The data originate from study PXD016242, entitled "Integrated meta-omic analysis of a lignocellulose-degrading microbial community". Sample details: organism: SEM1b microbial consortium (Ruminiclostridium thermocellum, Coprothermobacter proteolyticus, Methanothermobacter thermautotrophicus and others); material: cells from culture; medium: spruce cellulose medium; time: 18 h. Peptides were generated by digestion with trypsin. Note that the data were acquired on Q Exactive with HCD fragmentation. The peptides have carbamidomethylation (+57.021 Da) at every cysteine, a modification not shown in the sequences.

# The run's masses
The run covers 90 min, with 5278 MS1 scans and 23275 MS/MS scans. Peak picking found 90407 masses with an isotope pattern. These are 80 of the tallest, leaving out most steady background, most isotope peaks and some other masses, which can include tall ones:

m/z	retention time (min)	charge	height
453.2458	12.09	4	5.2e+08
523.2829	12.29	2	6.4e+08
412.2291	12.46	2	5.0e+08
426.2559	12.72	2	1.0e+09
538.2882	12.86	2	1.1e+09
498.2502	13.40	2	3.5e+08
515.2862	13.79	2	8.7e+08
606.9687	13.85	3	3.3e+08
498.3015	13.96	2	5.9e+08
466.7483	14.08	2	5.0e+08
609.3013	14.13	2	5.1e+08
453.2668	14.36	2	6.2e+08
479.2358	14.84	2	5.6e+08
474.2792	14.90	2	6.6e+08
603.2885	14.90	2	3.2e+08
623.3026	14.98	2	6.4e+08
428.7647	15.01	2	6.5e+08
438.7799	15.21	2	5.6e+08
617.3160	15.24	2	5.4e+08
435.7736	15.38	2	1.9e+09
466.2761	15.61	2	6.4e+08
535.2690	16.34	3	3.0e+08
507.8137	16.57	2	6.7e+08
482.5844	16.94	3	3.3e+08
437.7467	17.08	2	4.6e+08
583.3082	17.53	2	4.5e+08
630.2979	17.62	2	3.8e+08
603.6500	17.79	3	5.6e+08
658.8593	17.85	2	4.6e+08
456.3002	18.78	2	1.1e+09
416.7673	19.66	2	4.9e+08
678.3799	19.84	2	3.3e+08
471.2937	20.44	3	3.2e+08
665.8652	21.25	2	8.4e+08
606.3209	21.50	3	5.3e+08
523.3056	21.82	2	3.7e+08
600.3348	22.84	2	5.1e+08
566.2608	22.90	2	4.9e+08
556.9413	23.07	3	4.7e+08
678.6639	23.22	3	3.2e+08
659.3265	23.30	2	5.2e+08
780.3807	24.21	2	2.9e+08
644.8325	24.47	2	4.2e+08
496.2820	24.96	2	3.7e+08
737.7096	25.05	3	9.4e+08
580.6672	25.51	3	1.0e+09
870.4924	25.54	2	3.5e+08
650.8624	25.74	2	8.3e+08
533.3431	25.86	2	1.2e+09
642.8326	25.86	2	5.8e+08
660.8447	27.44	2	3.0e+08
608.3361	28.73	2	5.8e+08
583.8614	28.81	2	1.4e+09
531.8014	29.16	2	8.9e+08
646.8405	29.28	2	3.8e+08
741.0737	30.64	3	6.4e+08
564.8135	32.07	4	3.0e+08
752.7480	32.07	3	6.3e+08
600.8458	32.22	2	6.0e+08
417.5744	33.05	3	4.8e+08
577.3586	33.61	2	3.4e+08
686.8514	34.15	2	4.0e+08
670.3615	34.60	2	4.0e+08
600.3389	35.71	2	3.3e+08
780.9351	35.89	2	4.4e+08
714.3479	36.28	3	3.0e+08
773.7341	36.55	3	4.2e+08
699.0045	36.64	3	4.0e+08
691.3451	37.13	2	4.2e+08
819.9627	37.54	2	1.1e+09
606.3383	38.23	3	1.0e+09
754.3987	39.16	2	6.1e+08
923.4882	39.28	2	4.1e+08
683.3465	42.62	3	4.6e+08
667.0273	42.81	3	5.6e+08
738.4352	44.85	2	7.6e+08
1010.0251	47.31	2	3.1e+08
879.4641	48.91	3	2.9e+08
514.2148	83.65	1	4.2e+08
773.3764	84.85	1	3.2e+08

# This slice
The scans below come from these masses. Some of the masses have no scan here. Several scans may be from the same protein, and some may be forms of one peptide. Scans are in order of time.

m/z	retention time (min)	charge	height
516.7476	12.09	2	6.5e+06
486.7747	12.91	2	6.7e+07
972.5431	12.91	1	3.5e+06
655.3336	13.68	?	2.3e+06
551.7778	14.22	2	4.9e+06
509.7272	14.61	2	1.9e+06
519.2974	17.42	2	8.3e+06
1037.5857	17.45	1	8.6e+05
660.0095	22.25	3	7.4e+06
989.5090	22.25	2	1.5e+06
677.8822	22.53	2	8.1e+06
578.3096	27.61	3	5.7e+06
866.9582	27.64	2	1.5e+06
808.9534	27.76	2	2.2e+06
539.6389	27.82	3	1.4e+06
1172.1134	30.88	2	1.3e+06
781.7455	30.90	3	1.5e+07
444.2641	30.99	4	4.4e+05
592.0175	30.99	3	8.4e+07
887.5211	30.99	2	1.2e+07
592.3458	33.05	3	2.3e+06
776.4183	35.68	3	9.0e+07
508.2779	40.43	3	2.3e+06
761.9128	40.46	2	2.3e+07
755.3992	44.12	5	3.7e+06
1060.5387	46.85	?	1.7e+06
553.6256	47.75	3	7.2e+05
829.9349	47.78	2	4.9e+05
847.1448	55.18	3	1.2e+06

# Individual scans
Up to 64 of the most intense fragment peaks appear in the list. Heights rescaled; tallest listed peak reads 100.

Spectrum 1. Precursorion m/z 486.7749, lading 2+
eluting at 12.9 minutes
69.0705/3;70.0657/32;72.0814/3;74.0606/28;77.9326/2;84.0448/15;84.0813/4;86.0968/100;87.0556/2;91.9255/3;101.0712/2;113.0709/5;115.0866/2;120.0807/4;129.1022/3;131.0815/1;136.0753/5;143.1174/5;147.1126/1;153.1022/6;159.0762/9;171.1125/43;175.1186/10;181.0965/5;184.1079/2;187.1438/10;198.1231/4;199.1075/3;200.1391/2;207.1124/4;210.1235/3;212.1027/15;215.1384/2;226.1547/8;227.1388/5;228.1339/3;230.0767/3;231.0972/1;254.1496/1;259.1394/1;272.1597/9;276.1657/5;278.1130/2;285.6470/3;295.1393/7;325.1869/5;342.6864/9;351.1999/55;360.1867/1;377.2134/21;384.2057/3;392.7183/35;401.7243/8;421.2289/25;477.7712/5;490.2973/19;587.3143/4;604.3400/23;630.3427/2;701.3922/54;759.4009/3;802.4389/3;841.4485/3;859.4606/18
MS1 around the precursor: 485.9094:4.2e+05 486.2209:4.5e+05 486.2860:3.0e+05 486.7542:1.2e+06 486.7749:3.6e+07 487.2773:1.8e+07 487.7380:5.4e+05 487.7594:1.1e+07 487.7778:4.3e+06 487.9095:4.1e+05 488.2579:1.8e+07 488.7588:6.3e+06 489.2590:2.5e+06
Top candidate: IGTPNITTR
Match probability: 99%
From: Serine hydroxymethyltransferase (glyA, B5Y8G6, Coprothermobacter proteolyticus)
Annotated peaks:
y1 175.12
y2 276.17
y3 377.21
y4 490.30
y5 604.34
y6 701.39
y6^2+ 351.20
y7 802.44
y7^2+ 401.72
y8 859.46
b2 171.11
b3 272.16
y2-17 259.14
y3-17 360.19
y5-17 587.31
y6-17^2+ 342.69
y7-18^2+ 392.72
y8-18 841.45
y8-18^2+ 421.23
b2-18 153.10
b3-18 254.15
a2 143.12
precursor-18^2+ 477.77
int. GT-28 131.08
int. GT 159.08
int. TP-18 181.10
int. PN-28 184.11
int. IT-28 187.14
int. TP 199.11
int. NI-28 200.14
int. PN 212.10
int. IT 215.14
int. NI 228.13
int. PNI 325.19
immonium P 70.07
immonium T 74.06
immonium L/I 86.10
immonium N 87.06

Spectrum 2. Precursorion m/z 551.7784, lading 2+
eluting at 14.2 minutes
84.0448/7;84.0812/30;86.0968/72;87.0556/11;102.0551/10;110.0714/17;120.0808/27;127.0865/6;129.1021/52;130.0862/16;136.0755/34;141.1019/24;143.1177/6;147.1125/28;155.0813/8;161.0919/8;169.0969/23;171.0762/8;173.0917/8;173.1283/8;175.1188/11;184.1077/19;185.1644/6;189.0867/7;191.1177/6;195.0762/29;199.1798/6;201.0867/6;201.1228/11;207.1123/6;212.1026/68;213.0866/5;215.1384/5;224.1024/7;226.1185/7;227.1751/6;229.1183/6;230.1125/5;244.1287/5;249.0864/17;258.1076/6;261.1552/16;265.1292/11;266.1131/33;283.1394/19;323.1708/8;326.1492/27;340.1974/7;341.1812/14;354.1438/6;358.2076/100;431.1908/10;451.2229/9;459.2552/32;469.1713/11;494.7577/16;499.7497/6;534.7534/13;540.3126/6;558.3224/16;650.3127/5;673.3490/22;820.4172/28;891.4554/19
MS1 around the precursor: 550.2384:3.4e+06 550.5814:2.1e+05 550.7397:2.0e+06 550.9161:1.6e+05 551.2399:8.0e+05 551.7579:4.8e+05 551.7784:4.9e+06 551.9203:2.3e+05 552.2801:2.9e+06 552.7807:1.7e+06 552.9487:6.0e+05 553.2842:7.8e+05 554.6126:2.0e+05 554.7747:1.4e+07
Top candidate: NPAFDVTPNK
Match probability: 99%
From: Methylthioribose-1-phosphate isomerase (mtnA, A3DD27, Acetivibrio thermocellus)
Annotated peaks:
y1 147.11
y2 261.16
y3 358.21
y4 459.26
y5 558.32
y6 673.35
y7 820.42
y8 891.46
y9^2+ 494.76
b2 212.10
b3 283.14
y1-18 129.10
y1-17 130.09
y2-17 244.13
y3-18 340.20
y3-17 341.18
y5-18 540.31
b2-17 195.08
b3-18 265.13
b3-17 266.11
a1 87.06
a2 184.11
int. PA-28 141.10
int. PA 169.10
int. VT-28 173.13
int. VT 201.12
int. PAFD 431.19
immonium K-17 84.08
immonium F 120.08

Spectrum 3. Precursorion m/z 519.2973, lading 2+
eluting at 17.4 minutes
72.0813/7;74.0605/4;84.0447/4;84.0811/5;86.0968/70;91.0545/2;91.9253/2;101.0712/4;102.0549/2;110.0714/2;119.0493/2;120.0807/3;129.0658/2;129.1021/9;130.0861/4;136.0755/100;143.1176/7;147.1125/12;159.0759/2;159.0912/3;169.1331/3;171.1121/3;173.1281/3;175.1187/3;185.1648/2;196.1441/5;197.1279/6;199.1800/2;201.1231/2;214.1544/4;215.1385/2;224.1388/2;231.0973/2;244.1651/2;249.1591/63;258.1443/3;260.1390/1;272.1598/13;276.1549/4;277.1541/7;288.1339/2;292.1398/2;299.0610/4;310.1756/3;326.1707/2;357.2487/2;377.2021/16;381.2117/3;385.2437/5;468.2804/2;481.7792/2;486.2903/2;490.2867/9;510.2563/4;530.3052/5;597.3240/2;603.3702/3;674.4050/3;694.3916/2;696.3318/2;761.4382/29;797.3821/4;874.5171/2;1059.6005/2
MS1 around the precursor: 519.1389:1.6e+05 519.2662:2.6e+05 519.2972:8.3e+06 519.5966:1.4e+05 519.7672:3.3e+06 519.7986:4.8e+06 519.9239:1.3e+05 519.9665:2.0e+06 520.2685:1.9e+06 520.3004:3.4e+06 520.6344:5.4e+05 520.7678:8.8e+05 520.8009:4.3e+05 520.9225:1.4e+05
Top candidate: YISAIITEK
Match probability: 99%
From: Methylthioribose-1-phosphate isomerase (mtnA, A3DD27, Acetivibrio thermocellus)
Annotated peaks:
y1 147.11
y2 276.15
y3 377.20
y4 490.29
y5 603.37
y6 674.41
y7 761.44
y8 874.52
b2 277.15
y1-18 129.10
y1-17 130.09
y2-18 258.14
a2 249.16
int. SA 159.08
int. IS-28 173.13
int. IT-18 197.13
int. IS 201.12
int. IT 215.14
int. TE 231.10
int. ISA 272.16
int. ISAI 385.24
immonium T 74.06
immonium E-18 84.04
immonium K-17 84.08
immonium L/I 86.10
immonium E 102.05
immonium Y 136.08

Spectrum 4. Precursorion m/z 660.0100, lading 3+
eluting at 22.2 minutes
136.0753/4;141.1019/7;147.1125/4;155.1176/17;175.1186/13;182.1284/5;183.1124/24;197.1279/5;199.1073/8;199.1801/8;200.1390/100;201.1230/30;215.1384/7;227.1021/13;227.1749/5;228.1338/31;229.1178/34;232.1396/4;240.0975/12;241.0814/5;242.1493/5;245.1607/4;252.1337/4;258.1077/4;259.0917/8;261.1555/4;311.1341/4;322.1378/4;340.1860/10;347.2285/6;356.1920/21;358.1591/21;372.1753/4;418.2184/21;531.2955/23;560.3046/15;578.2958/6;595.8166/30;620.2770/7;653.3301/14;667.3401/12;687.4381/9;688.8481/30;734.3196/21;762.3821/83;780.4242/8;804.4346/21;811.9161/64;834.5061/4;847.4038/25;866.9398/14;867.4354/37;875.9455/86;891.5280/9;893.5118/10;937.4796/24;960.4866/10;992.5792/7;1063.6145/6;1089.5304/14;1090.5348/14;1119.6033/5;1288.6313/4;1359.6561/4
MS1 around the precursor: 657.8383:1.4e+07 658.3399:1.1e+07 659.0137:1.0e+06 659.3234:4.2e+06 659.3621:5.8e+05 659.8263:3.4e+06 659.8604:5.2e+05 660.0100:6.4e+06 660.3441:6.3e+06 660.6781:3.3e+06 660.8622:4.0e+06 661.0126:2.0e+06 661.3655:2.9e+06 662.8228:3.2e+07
Top candidate: NIQVFADETRPYLQGAR
Match probability: 99%
From: Methylthioribose-1-phosphate isomerase (mtnA, A3DD27, Acetivibrio thermocellus)
Annotated peaks:
y1 175.12
y7 804.43
y9^2+ 531.30
y10^2+ 595.82
y11^2+ 653.33
y12^2+ 688.85
y13^2+ 762.38
y14^2+ 811.92
y15^2+ 875.95
b2 228.13
b3 356.19
b15^2+ 866.94
y11-17 1288.63
y12-17 1359.66
y15-17^2+ 867.44
a2 200.14
int. IQ 242.15
immonium Y 136.08
Probable second peptide in the scan: LSPELISGVYNK/2 at m/z 660.36, with y1 147.11, b2 201.12, y2 261.16, y6 667.34, y7 780.42, y8 893.51, y10 1119.60

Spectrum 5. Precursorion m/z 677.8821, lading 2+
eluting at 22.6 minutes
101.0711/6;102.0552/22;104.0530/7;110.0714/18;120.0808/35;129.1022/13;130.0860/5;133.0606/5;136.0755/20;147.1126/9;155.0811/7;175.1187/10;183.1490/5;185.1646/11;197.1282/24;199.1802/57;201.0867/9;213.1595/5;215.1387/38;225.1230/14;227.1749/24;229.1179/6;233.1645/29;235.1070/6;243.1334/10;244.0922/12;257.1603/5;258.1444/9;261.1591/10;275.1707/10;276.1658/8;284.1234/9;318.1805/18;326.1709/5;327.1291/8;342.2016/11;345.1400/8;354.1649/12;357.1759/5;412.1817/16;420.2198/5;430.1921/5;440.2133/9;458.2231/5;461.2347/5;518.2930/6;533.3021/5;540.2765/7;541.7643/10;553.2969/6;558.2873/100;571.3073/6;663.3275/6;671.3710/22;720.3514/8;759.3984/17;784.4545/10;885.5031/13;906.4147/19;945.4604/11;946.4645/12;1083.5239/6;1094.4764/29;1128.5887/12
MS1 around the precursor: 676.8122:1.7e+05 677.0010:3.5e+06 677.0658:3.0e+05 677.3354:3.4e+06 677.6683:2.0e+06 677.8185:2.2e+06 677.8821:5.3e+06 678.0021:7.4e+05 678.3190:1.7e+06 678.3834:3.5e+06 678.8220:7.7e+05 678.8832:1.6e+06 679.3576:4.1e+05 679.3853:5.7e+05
Top candidate: LLDQTLLPGEQK
Match probability: 99%
From: Methylthioribose-1-phosphate isomerase (mtnA, A3DD27, Acetivibrio thermocellus)
Annotated peaks:
y1 147.11
y2 275.17
y4 461.23
y5 558.29
y6 671.37
y7 784.45
y8 885.50
y10 1128.59
b2 227.17
b3 342.20
b5 571.31
y1-18 129.10
y1-17 130.09
y2-18 257.16
y2-17 258.14
y5-18 540.28
b5-18 553.30
a2 199.18
int. PGE 284.12
int. DQT-18 327.13
int. DQT 345.14
int. LDQ 357.18
int. PGEQ 412.18
int. LDQT 458.22
immonium Q 101.07
immonium E 102.06
Probable second peptide in the scan: ELEAYVLEHGEPEITSGR/3 at m/z 677.00, with y1 175.12, b2 243.13, y4 420.22, y5 533.30, y7 759.40, y9 945.46

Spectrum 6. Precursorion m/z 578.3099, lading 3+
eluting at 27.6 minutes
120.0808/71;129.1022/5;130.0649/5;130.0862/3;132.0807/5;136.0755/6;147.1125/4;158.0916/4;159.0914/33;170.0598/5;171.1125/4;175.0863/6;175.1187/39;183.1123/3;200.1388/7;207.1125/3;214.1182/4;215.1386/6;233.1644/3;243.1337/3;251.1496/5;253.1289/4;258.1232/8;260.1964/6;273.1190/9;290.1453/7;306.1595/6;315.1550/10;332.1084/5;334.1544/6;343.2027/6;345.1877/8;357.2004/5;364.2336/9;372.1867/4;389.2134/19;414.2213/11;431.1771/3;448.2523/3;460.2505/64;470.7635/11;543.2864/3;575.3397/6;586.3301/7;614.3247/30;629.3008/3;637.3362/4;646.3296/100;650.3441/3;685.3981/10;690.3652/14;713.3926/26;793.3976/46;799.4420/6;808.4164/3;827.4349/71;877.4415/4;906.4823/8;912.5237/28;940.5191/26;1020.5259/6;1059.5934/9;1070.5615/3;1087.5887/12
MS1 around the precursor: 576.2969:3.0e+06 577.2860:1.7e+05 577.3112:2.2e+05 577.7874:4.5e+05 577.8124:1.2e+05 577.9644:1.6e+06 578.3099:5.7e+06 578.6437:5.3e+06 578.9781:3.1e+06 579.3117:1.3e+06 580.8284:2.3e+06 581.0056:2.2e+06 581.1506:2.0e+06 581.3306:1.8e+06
Top candidate: STRPTAVNLFWAVDR
Match probability: 99%
From: Methylthioribose-1-phosphate isomerase (mtnA, A3DD27, Acetivibrio thermocellus)
Annotated peaks:
y1 175.12
y2 290.15
y3 389.21
y4 460.25
y5 646.33
y6 793.40
y7 906.48
y8 1020.53
b3 345.19
b5 543.29
b6 614.32
b7 713.39
b7^2+ 357.20
b8 827.43
b8^2+ 414.22
b9 940.52
b9^2+ 470.76
b10 1087.59
b11^2+ 637.34
y1-17 158.09
y2-17 273.12
y3-17 372.19
y5-17 629.30
y5-17^2+ 315.16
b10-17 1070.56
a6 586.33
a7 685.40
a8 799.44
a9 912.52
a10 1059.59
int. AV 171.11
int. VN 214.12
int. WA 258.12
int. FW-28 306.16
int. FW 334.15
immonium F 120.08
immonium W 159.09

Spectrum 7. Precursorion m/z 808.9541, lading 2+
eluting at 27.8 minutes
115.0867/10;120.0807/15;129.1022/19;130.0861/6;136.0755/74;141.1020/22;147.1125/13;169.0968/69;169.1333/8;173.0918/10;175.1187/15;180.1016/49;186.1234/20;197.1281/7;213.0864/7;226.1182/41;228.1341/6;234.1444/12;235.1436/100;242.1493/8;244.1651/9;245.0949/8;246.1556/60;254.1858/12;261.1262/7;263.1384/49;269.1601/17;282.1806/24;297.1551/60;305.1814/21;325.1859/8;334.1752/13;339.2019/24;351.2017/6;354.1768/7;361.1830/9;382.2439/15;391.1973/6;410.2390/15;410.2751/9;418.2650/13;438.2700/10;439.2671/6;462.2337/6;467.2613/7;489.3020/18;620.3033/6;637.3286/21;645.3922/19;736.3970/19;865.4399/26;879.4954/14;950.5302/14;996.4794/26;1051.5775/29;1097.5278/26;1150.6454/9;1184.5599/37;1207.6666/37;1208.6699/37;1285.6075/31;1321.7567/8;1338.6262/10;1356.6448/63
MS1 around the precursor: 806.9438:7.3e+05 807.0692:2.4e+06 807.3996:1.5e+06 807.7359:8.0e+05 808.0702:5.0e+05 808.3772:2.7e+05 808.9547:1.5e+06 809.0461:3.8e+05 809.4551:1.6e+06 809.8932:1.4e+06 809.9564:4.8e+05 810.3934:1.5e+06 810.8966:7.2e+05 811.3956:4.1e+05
Top candidate: GAPAIGVTAAYGVAIASK
Match probability: 99%
From: Methylthioribose-1-phosphate isomerase (mtnA, A3DD27, Acetivibrio thermocellus)
Annotated peaks:
y1 147.11
y2 234.14
y3 305.18
y4 418.27
y5 489.30
y7 645.39
y9 879.50
y10 950.53
y11 1051.58
y12 1150.65
y13 1207.67
b3 226.12
b4 297.16
b5 410.24
b6 467.26
y1-18 129.10
y1-17 130.09
a4 269.16
a5 382.24
a6 439.27
int. GVA 228.13
int. AIG 242.15
int. PAI 282.18
int. PAIG 339.20
int. AYGV 391.20
int. PAIGV 438.27
immonium Y 136.08
y13 isotope 1208.67

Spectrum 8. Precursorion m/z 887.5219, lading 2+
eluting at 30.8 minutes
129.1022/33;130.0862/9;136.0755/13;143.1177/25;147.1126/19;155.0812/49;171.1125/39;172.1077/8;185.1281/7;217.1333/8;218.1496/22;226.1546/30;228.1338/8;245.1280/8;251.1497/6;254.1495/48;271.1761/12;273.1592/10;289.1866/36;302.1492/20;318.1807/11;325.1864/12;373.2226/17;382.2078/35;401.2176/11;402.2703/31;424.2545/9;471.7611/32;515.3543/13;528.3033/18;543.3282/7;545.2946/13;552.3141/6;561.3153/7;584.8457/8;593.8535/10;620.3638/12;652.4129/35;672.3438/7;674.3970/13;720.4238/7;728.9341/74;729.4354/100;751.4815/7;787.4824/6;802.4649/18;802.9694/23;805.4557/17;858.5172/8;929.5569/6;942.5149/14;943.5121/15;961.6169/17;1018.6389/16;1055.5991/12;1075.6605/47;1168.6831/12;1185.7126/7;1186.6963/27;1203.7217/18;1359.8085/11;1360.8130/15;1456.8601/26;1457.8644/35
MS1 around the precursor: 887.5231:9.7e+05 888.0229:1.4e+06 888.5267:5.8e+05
Top candidate: AVFPGVQGGPLVHIIAAK
Match probability: 99%
From: Serine hydroxymethyltransferase (glyA, B5Y8G6, Coprothermobacter proteolyticus)
Annotated peaks:
y1 147.11
y2 218.15
y3 289.19
y4 402.27
y5 515.35
y6 652.41
y7 751.48
y9 961.62
y10 1018.64
y11 1075.66
y12 1203.72
y14 1359.81
y15 1456.86
y15^2+ 728.93
y16^2+ 802.46
b2 171.11
b3 318.18
y1-18 129.10
y1-17 130.09
y3-18 271.18
y12-17 1186.70
y12-17^2+ 593.85
y15-17^2+ 720.42
b17-18^2+ 805.46
a2 143.12
int. PG 155.08
int. IA 185.13
int. FP-28 217.13
int. VQ 228.13
int. FP 245.13
int. HI 251.15
int. PGV 254.15
int. FPG 302.15
int. GGPL 325.19
int. PGVQ 382.21
int. VFPG 401.22
y15^2+ isotope 729.44
y16^2+ isotope 802.97
y14 isotope 1360.81
y15 isotope 1457.86

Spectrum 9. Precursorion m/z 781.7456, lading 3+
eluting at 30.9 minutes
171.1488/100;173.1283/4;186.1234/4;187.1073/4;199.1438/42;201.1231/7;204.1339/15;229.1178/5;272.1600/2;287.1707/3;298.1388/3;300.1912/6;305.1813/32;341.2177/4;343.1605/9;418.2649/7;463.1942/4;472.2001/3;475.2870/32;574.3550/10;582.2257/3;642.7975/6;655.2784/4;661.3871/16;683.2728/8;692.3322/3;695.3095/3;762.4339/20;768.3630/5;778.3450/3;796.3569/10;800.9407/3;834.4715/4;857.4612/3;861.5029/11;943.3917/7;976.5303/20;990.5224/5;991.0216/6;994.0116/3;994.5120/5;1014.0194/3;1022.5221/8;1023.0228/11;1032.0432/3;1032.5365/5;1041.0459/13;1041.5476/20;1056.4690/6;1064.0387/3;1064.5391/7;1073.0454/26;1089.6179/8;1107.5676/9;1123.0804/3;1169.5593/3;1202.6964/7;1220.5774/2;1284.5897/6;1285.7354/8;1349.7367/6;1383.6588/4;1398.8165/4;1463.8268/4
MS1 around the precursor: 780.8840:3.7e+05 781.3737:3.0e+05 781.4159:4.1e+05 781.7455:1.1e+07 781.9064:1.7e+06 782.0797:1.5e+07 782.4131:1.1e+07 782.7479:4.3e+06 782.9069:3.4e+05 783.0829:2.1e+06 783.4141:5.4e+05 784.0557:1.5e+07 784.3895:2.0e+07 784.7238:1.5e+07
Top candidate: VVTGGTDNHLM(ox)LLDVTSVGLTGK
Match probability: 99%
From: Serine hydroxymethyltransferase (glyA, B5Y8G6, Coprothermobacter proteolyticus)
Annotated peaks:
y2 204.13
y3 305.18
y4 418.26
y5 475.29
y6 574.36
y7 661.39
y8 762.43
y9 861.50
y10 976.53
y11 1089.62
y12 1202.70
y13 1349.74
y16^2+ 857.46
y19^2+ 994.01
y20^2+ 1022.52
y21^2+ 1073.05
b2 199.14
b3 300.19
y2-18 186.12
y2-17 187.11
y3-18 287.17
y4-17^2+ 201.12
y13-64 1285.74
y14-64 1398.82
y20-64^2+ 990.52
y21-64^2+ 1041.05
y21-18^2+ 1064.04
y21-17^2+ 1064.54
a2 171.15
int. LD 229.12
int. GLT 272.16
y20-64^2+ isotope 991.02
y19^2+ isotope 994.51
y20^2+ isotope 1023.02
y21-64^2+ isotope 1041.55

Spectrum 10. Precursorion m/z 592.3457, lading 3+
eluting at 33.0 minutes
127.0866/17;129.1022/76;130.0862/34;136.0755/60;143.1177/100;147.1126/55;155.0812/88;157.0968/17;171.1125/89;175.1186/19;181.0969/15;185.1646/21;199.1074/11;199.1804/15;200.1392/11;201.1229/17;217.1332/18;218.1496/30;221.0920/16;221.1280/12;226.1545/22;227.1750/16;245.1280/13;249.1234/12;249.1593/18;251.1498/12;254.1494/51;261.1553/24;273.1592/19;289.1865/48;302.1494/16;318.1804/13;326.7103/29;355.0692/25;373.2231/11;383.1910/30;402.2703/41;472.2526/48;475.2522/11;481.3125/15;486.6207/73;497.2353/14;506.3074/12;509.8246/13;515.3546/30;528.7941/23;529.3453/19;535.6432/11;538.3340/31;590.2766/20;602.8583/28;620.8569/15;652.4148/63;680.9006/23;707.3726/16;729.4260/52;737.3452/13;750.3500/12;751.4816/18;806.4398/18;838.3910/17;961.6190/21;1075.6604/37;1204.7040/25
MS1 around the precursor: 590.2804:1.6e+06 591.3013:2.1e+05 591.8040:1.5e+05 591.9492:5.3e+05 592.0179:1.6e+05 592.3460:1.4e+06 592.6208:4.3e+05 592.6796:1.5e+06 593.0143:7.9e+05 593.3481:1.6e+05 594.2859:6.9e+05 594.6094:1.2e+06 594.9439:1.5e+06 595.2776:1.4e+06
Relative to scan 8, the neutral mass is about 0.99 Da heavier. The peaks in common include scan 8's y2, y3, y4, y5, y6, y7, y9 and y11. Moved by the same mass, divided by the ion's charge: that scan's y12 to 1204.70, y15^2+ to 729.43.
Top candidate: AVFPGVQ(deam)GGPLVHIIAAK
Match probability: 99%
From: Serine hydroxymethyltransferase (glyA, B5Y8G6, Coprothermobacter proteolyticus)
Annotated peaks:
y1 147.11
y2 218.15
y3 289.19
y4 402.27
y5 515.35
y6 652.41
y6^2+ 326.71
y7 751.48
y9 961.62
y9^2+ 481.31
y10^2+ 509.82
y11 1075.66
y11^2+ 538.33
y12 1204.70
y12^2+ 602.86
y14^2+ 680.90
y15^2+ 729.43
y15^3+ 486.62
y16^3+ 535.64
b2 171.11
b3 318.18
b5 472.25
y1-18 129.10
y1-17 130.09
y2-18 200.14
y2-17 201.12
b17-17^2+ 806.44
a2 143.12
int. PG-28 127.09
int. PG 155.08
int. GV 157.10
int. II-28 199.18
int. FP-28 217.13
int. II 227.18
int. FP 245.13
int. HI 251.15
int. PGV 254.15
int. FPG 302.15
int. PGVQ(deam) 383.19
int. PGVQ(deam)GG 497.24

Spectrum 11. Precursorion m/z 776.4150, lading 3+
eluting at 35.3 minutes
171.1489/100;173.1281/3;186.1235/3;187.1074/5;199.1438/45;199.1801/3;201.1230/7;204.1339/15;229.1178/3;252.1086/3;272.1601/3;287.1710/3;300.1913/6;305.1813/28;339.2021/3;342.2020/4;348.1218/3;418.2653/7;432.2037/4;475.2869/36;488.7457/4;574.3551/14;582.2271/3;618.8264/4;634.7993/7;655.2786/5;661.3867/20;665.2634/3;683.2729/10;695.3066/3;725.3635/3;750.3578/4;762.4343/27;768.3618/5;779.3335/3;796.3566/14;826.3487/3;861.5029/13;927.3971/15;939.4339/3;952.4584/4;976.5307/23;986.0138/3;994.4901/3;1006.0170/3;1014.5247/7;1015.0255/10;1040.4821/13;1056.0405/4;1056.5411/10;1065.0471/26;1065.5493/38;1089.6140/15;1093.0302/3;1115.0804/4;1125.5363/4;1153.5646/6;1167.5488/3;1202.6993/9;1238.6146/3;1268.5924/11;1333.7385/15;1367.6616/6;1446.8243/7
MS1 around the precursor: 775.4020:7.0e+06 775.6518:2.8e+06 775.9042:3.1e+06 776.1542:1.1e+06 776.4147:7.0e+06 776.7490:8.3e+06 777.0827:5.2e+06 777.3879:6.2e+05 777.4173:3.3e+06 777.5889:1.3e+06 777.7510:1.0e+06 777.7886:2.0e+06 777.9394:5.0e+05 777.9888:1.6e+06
Against scan 9, the neutral mass is about 15.99 Da lighter. Recurring here: that scan's y5, y6, y7, y8, y9, y10, y11 and y12. Moved by the same mass, divided by the ion's charge: that scan's y13 to 1333.74, y19^2+ to 986.01, y20^2+ to 1014.52, y21^2+ to 1065.05.
Top candidate: VVTGGTDNHLMLLDVTSVGLTGK
Match probability: 99%
From: Serine hydroxymethyltransferase (glyA, B5Y8G6, Coprothermobacter proteolyticus)
Annotated peaks:
y2 204.13
y3 305.18
y4 418.27
y5 475.29
y6 574.36
y7 661.39
y8 762.43
y9 861.50
y10 976.53
y11 1089.61
y12 1202.70
y13 1333.74
y14 1446.82
y19^2+ 986.01
y20^2+ 1014.52
y21^2+ 1065.05
b2 199.14
b3 300.19
b10 994.49
b11 1125.54
b12 1238.61
y2-18 186.12
y2-17 187.11
y3-18 287.17
y4-17^2+ 201.12
y20-17^2+ 1006.02
y21-18^2+ 1056.04
y21-17^2+ 1056.54
b4-18 339.20
b9-18^2+ 432.20
b10-18^2+ 488.75
a2 171.15
int. LD 229.12
int. NH 252.11
int. GLT 272.16
int. LLD 342.20
y20^2+ isotope 1015.03
y21^2+ isotope 1065.55

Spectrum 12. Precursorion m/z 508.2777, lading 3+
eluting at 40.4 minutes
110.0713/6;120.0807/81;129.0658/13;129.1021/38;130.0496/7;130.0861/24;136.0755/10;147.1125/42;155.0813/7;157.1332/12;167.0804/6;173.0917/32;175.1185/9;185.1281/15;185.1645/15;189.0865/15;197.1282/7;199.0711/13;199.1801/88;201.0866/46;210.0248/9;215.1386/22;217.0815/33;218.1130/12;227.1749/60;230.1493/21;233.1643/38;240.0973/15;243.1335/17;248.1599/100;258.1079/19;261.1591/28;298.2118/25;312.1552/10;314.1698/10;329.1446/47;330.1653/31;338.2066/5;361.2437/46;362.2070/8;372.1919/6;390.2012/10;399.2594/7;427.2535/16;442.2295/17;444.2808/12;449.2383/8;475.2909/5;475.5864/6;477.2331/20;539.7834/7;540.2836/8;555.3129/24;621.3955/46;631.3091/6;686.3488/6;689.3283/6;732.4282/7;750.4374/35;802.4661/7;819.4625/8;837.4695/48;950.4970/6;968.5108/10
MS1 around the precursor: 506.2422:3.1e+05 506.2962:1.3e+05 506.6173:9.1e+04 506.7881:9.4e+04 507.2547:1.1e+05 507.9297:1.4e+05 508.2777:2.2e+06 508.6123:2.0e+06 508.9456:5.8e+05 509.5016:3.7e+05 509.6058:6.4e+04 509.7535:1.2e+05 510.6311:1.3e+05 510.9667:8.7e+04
Top candidate: LLAEQMSELFITK
Match probability: 99%
From: Serine hydroxymethyltransferase (glyA, B5Y8G6, Coprothermobacter proteolyticus)
Annotated peaks:
y1 147.11
y2 248.16
y3 361.24
y5 621.40
y6 750.44
y7 837.47
y8 968.51
b2 227.17
b3 298.21
b4 427.25
b5 555.31
b6 686.35
y1-18 129.10
y1-17 130.09
y2-18 230.15
y6-18 732.43
y7-18 819.46
y8-18 950.50
y9-18^2+ 539.78
a2 199.18
a4 399.26
int. LA-28 157.13
int. AE-28 173.09
int. LA 185.13
int. SE-28 189.09
int. IT-18 197.13
int. SE-18 199.07
int. AE 201.09
int. IT 215.14
int. SE 217.08
int. LF-28 233.16
int. EQ-18 240.10
int. EL 243.13
int. EQ 258.11
int. LF 261.16
int. SEL-18 312.16
int. LAE 314.17
int. AEQ 329.14
int. SEL 330.17
int. FIT 362.21
int. ELF-18 372.19
int. ELF 390.20
int. LAEQ 442.23
int. LFIT 475.29
int. SELF 477.23
immonium F 120.08
y9-18^2+ isotope 540.28

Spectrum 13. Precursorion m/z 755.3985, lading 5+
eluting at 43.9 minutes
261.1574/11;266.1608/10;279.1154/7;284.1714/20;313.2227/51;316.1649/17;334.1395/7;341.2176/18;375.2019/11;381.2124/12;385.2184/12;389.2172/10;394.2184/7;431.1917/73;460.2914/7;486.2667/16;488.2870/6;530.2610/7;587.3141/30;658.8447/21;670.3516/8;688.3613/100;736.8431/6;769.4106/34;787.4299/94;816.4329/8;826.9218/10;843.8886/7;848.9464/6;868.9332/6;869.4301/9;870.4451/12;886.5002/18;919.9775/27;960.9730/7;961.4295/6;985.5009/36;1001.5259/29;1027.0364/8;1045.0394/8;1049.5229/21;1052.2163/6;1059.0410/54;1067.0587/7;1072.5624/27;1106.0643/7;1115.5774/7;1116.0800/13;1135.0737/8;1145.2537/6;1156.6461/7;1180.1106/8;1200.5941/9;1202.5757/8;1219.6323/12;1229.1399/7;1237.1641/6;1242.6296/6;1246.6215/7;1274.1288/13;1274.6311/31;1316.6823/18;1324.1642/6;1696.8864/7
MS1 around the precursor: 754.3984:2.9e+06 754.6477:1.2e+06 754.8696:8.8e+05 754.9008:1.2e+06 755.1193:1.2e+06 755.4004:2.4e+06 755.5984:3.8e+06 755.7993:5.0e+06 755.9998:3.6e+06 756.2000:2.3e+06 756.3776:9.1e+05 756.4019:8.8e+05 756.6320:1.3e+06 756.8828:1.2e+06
Top candidate: VGAIFMVDM(ox)AHIAGLVAAGVHPSPVPFADVVTTTTHK
Match probability: 60%
Competing matches: VGAIFM(ox)VDMAHIAGLVAAGVHPSPVPFADVVTTTTHK, 30%
Positional isomers that this scan does not fully resolve.
From: Serine hydroxymethyltransferase (glyA, B5Y8G6, Coprothermobacter proteolyticus)
Annotated peaks under the best match:
y2 284.17
y3 385.22
y4 486.27
y5 587.31
y6 688.36
y7 787.43
y7^2+ 394.22
y8 886.50
y9 1001.53
y10 1072.56
y11 1219.63
y12 1316.68
y12^2+ 658.84
y16 1696.89
y16^2+ 848.95
y31^3+ 1052.22
b4 341.22
b5 488.29
b25^2+ 1229.14
y2-18 266.16
y6-18 670.35
a4 313.22
a5 460.29
int. IF 261.16
int. FM 279.12
int. PFA 316.16
int. FAD 334.14
int. PSPV 381.21
int. GAIF 389.22
int. PFAD 431.19
int. PFADV 530.26

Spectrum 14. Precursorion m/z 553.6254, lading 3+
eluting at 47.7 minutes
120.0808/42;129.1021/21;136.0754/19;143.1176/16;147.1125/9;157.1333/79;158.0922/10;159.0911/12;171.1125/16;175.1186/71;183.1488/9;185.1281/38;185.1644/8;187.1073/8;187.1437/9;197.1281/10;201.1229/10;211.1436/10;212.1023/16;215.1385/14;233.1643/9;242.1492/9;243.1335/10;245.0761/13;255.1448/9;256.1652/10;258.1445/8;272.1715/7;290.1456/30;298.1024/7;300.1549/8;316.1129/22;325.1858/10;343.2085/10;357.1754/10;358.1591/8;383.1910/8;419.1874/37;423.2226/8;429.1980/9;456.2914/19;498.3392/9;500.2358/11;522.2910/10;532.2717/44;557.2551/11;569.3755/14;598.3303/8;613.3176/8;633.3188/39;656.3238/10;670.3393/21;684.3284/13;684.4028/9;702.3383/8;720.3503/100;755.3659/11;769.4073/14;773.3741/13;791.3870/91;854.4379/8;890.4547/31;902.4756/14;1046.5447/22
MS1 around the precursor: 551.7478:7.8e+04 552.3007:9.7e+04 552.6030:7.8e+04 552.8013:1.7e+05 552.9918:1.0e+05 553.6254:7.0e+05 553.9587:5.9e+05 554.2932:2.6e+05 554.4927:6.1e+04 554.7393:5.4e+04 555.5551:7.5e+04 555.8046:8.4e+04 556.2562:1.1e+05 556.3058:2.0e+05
Top candidate: ALEDAIGVVASTLEDR
Match probability: 50%
Competing matches: ALEDAIGVVASTIEDR, 50%
These differ only by I and L, which have the same mass.
From: Thermosome subunit alpha (thsA, O26320, Methanothermobacter thermautotrophicus)
Annotated peaks under the best match:
y1 175.12
y2 290.15
y3 419.19
y4 532.27
y5 633.32
y6 720.35
y7 791.39
y8 890.45
y10 1046.54
b2 185.13
b4 429.20
b5 500.24
b6 613.32
b7 670.34
b8 769.41
y1-17 158.09
y6-18 702.34
y7-18 773.37
a2 157.13
int. IG-28 143.12
int. IG 171.11
int. TL-28 187.14
int. TL-18 197.13
int. TL 215.14
int. AIG 242.15
int. LE 243.13
int. ED 245.08
int. GVV 256.17
int. VAS 258.14
int. EDA-18 298.10
int. DAI 300.15
int. EDA 316.11
int. DAIG 357.18
int. LED 358.16

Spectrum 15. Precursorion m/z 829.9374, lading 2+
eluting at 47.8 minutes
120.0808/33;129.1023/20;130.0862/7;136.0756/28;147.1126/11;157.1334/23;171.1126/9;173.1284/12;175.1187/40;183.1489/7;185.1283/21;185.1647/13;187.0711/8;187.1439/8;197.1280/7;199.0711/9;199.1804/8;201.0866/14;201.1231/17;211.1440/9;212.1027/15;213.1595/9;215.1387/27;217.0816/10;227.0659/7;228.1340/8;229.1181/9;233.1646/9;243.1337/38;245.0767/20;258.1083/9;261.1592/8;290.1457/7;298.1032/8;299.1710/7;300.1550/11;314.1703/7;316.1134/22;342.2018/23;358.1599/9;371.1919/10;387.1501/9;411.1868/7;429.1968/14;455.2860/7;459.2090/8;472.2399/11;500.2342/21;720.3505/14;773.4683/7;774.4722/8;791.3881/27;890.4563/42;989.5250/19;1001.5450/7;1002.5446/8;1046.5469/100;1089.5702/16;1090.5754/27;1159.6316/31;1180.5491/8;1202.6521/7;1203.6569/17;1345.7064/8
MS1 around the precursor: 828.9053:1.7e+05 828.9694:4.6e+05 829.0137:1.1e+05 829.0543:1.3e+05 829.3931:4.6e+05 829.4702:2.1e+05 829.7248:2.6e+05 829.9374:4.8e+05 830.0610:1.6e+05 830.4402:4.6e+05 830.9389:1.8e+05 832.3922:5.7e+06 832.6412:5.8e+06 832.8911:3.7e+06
Top candidate: ALEDAIGVVASTLEDR
Match probability: 50%
Competing matches: ALEDAIGVVASTIEDR, 50%
These differ only by I and L, which have the same mass.
From: Thermosome subunit alpha (thsA, O26320, Methanothermobacter thermautotrophicus)
Annotated peaks under the best match:
y1 175.12
y2 290.15
y6 720.35
y7 791.39
y8 890.46
y9 989.53
y10 1046.55
y11 1159.63
b2 185.13
b3 314.17
b4 429.20
b5 500.23
b4-18 411.19
a2 157.13
a5 472.24
int. EDA-18 298.10
int. DAI 300.16
int. EDA 316.11
int. LED 358.16
int. TLED 459.21
Probable second peptide in the scan: EIVILGSGDIGLIMAR/2 at m/z 828.97, with b2 243.13, b3 342.20, b4 455.29, y7 773.47, y11 1089.57, y12 1202.65

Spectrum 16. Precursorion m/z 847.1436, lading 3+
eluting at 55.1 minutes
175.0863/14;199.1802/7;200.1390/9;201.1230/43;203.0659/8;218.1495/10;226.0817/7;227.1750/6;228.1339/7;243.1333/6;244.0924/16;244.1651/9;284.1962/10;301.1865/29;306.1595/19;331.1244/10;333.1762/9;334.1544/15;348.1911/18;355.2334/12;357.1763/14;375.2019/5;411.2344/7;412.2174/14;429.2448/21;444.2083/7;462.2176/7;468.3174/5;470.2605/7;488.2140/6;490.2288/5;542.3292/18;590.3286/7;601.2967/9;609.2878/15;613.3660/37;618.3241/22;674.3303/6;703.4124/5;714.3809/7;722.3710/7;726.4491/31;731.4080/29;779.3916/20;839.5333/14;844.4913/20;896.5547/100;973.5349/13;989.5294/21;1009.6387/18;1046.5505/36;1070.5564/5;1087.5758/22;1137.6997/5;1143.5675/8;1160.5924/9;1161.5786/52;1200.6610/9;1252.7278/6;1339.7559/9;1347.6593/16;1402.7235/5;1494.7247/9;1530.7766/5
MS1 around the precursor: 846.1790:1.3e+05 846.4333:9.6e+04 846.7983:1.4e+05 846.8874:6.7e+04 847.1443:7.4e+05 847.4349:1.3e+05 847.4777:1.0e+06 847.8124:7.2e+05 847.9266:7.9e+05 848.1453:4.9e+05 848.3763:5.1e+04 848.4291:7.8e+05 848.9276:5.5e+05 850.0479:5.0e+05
Top candidate: unidentified

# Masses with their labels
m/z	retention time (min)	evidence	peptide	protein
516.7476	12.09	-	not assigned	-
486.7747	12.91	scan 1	IGTPNITTR	glyA
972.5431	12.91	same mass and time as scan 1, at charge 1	IGTPNITTR	glyA
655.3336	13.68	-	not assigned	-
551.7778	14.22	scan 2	NPAFDVTPNK	mtnA
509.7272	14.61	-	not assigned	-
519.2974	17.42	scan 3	YISAIITEK	mtnA
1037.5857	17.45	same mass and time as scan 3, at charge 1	YISAIITEK	mtnA
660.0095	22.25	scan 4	NIQVFADETRPYLQGAR	mtnA
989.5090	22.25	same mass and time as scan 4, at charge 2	NIQVFADETRPYLQGAR	mtnA
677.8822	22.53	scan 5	LLDQTLLPGEQK	mtnA
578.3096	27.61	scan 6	STRPTAVNLFWAVDR	mtnA
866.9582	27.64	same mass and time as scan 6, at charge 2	STRPTAVNLFWAVDR	mtnA
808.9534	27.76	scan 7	GAPAIGVTAAYGVAIASK	mtnA
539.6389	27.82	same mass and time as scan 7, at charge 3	GAPAIGVTAAYGVAIASK	mtnA
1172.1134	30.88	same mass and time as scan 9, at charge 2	VVTGGTDNHLM(ox)LLDVTSVGLTGK	glyA
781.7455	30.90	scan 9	VVTGGTDNHLM(ox)LLDVTSVGLTGK	glyA
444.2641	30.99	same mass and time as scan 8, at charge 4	AVFPGVQGGPLVHIIAAK	glyA
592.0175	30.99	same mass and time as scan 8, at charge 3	AVFPGVQGGPLVHIIAAK	glyA
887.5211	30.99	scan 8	AVFPGVQGGPLVHIIAAK	glyA
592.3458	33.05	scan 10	AVFPGVQ(deam)GGPLVHIIAAK	glyA
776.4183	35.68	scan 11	VVTGGTDNHLMLLDVTSVGLTGK	glyA
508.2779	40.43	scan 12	LLAEQMSELFITK	glyA
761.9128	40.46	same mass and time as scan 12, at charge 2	LLAEQMSELFITK	glyA
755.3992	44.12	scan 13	VGAIFMVDM(ox)AHIAGLVAAGVHPSPVPFADVVTTTTHK (site uncertain)	glyA
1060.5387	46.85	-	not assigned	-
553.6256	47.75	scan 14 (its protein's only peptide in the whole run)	ALEDAIGVVASTLEDR (I or L uncertain)	thsA (rests on one peptide)
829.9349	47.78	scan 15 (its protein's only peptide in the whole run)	ALEDAIGVVASTLEDR (I or L uncertain)	thsA (rests on one peptide)
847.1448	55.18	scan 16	not assigned	-

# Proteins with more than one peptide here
- Scans 1, 8, 9, 10, 11, 12 and 13: 5 peptides of Serine hydroxymethyltransferase (glyA, B5Y8G6, Coprothermobacter proteolyticus). These scans cover residues 192-228, 251-268, 305-327, 360-368 and 377-389 of its 415 residues.
- Scans 2, 3, 4, 5, 6 and 7: 6 peptides of Methylthioribose-1-phosphate isomerase (mtnA, A3DD27, Acetivibrio thermocellus). These scans cover residues 13-24, 45-62, 85-99, 181-197 and 309-327 of its 342 residues.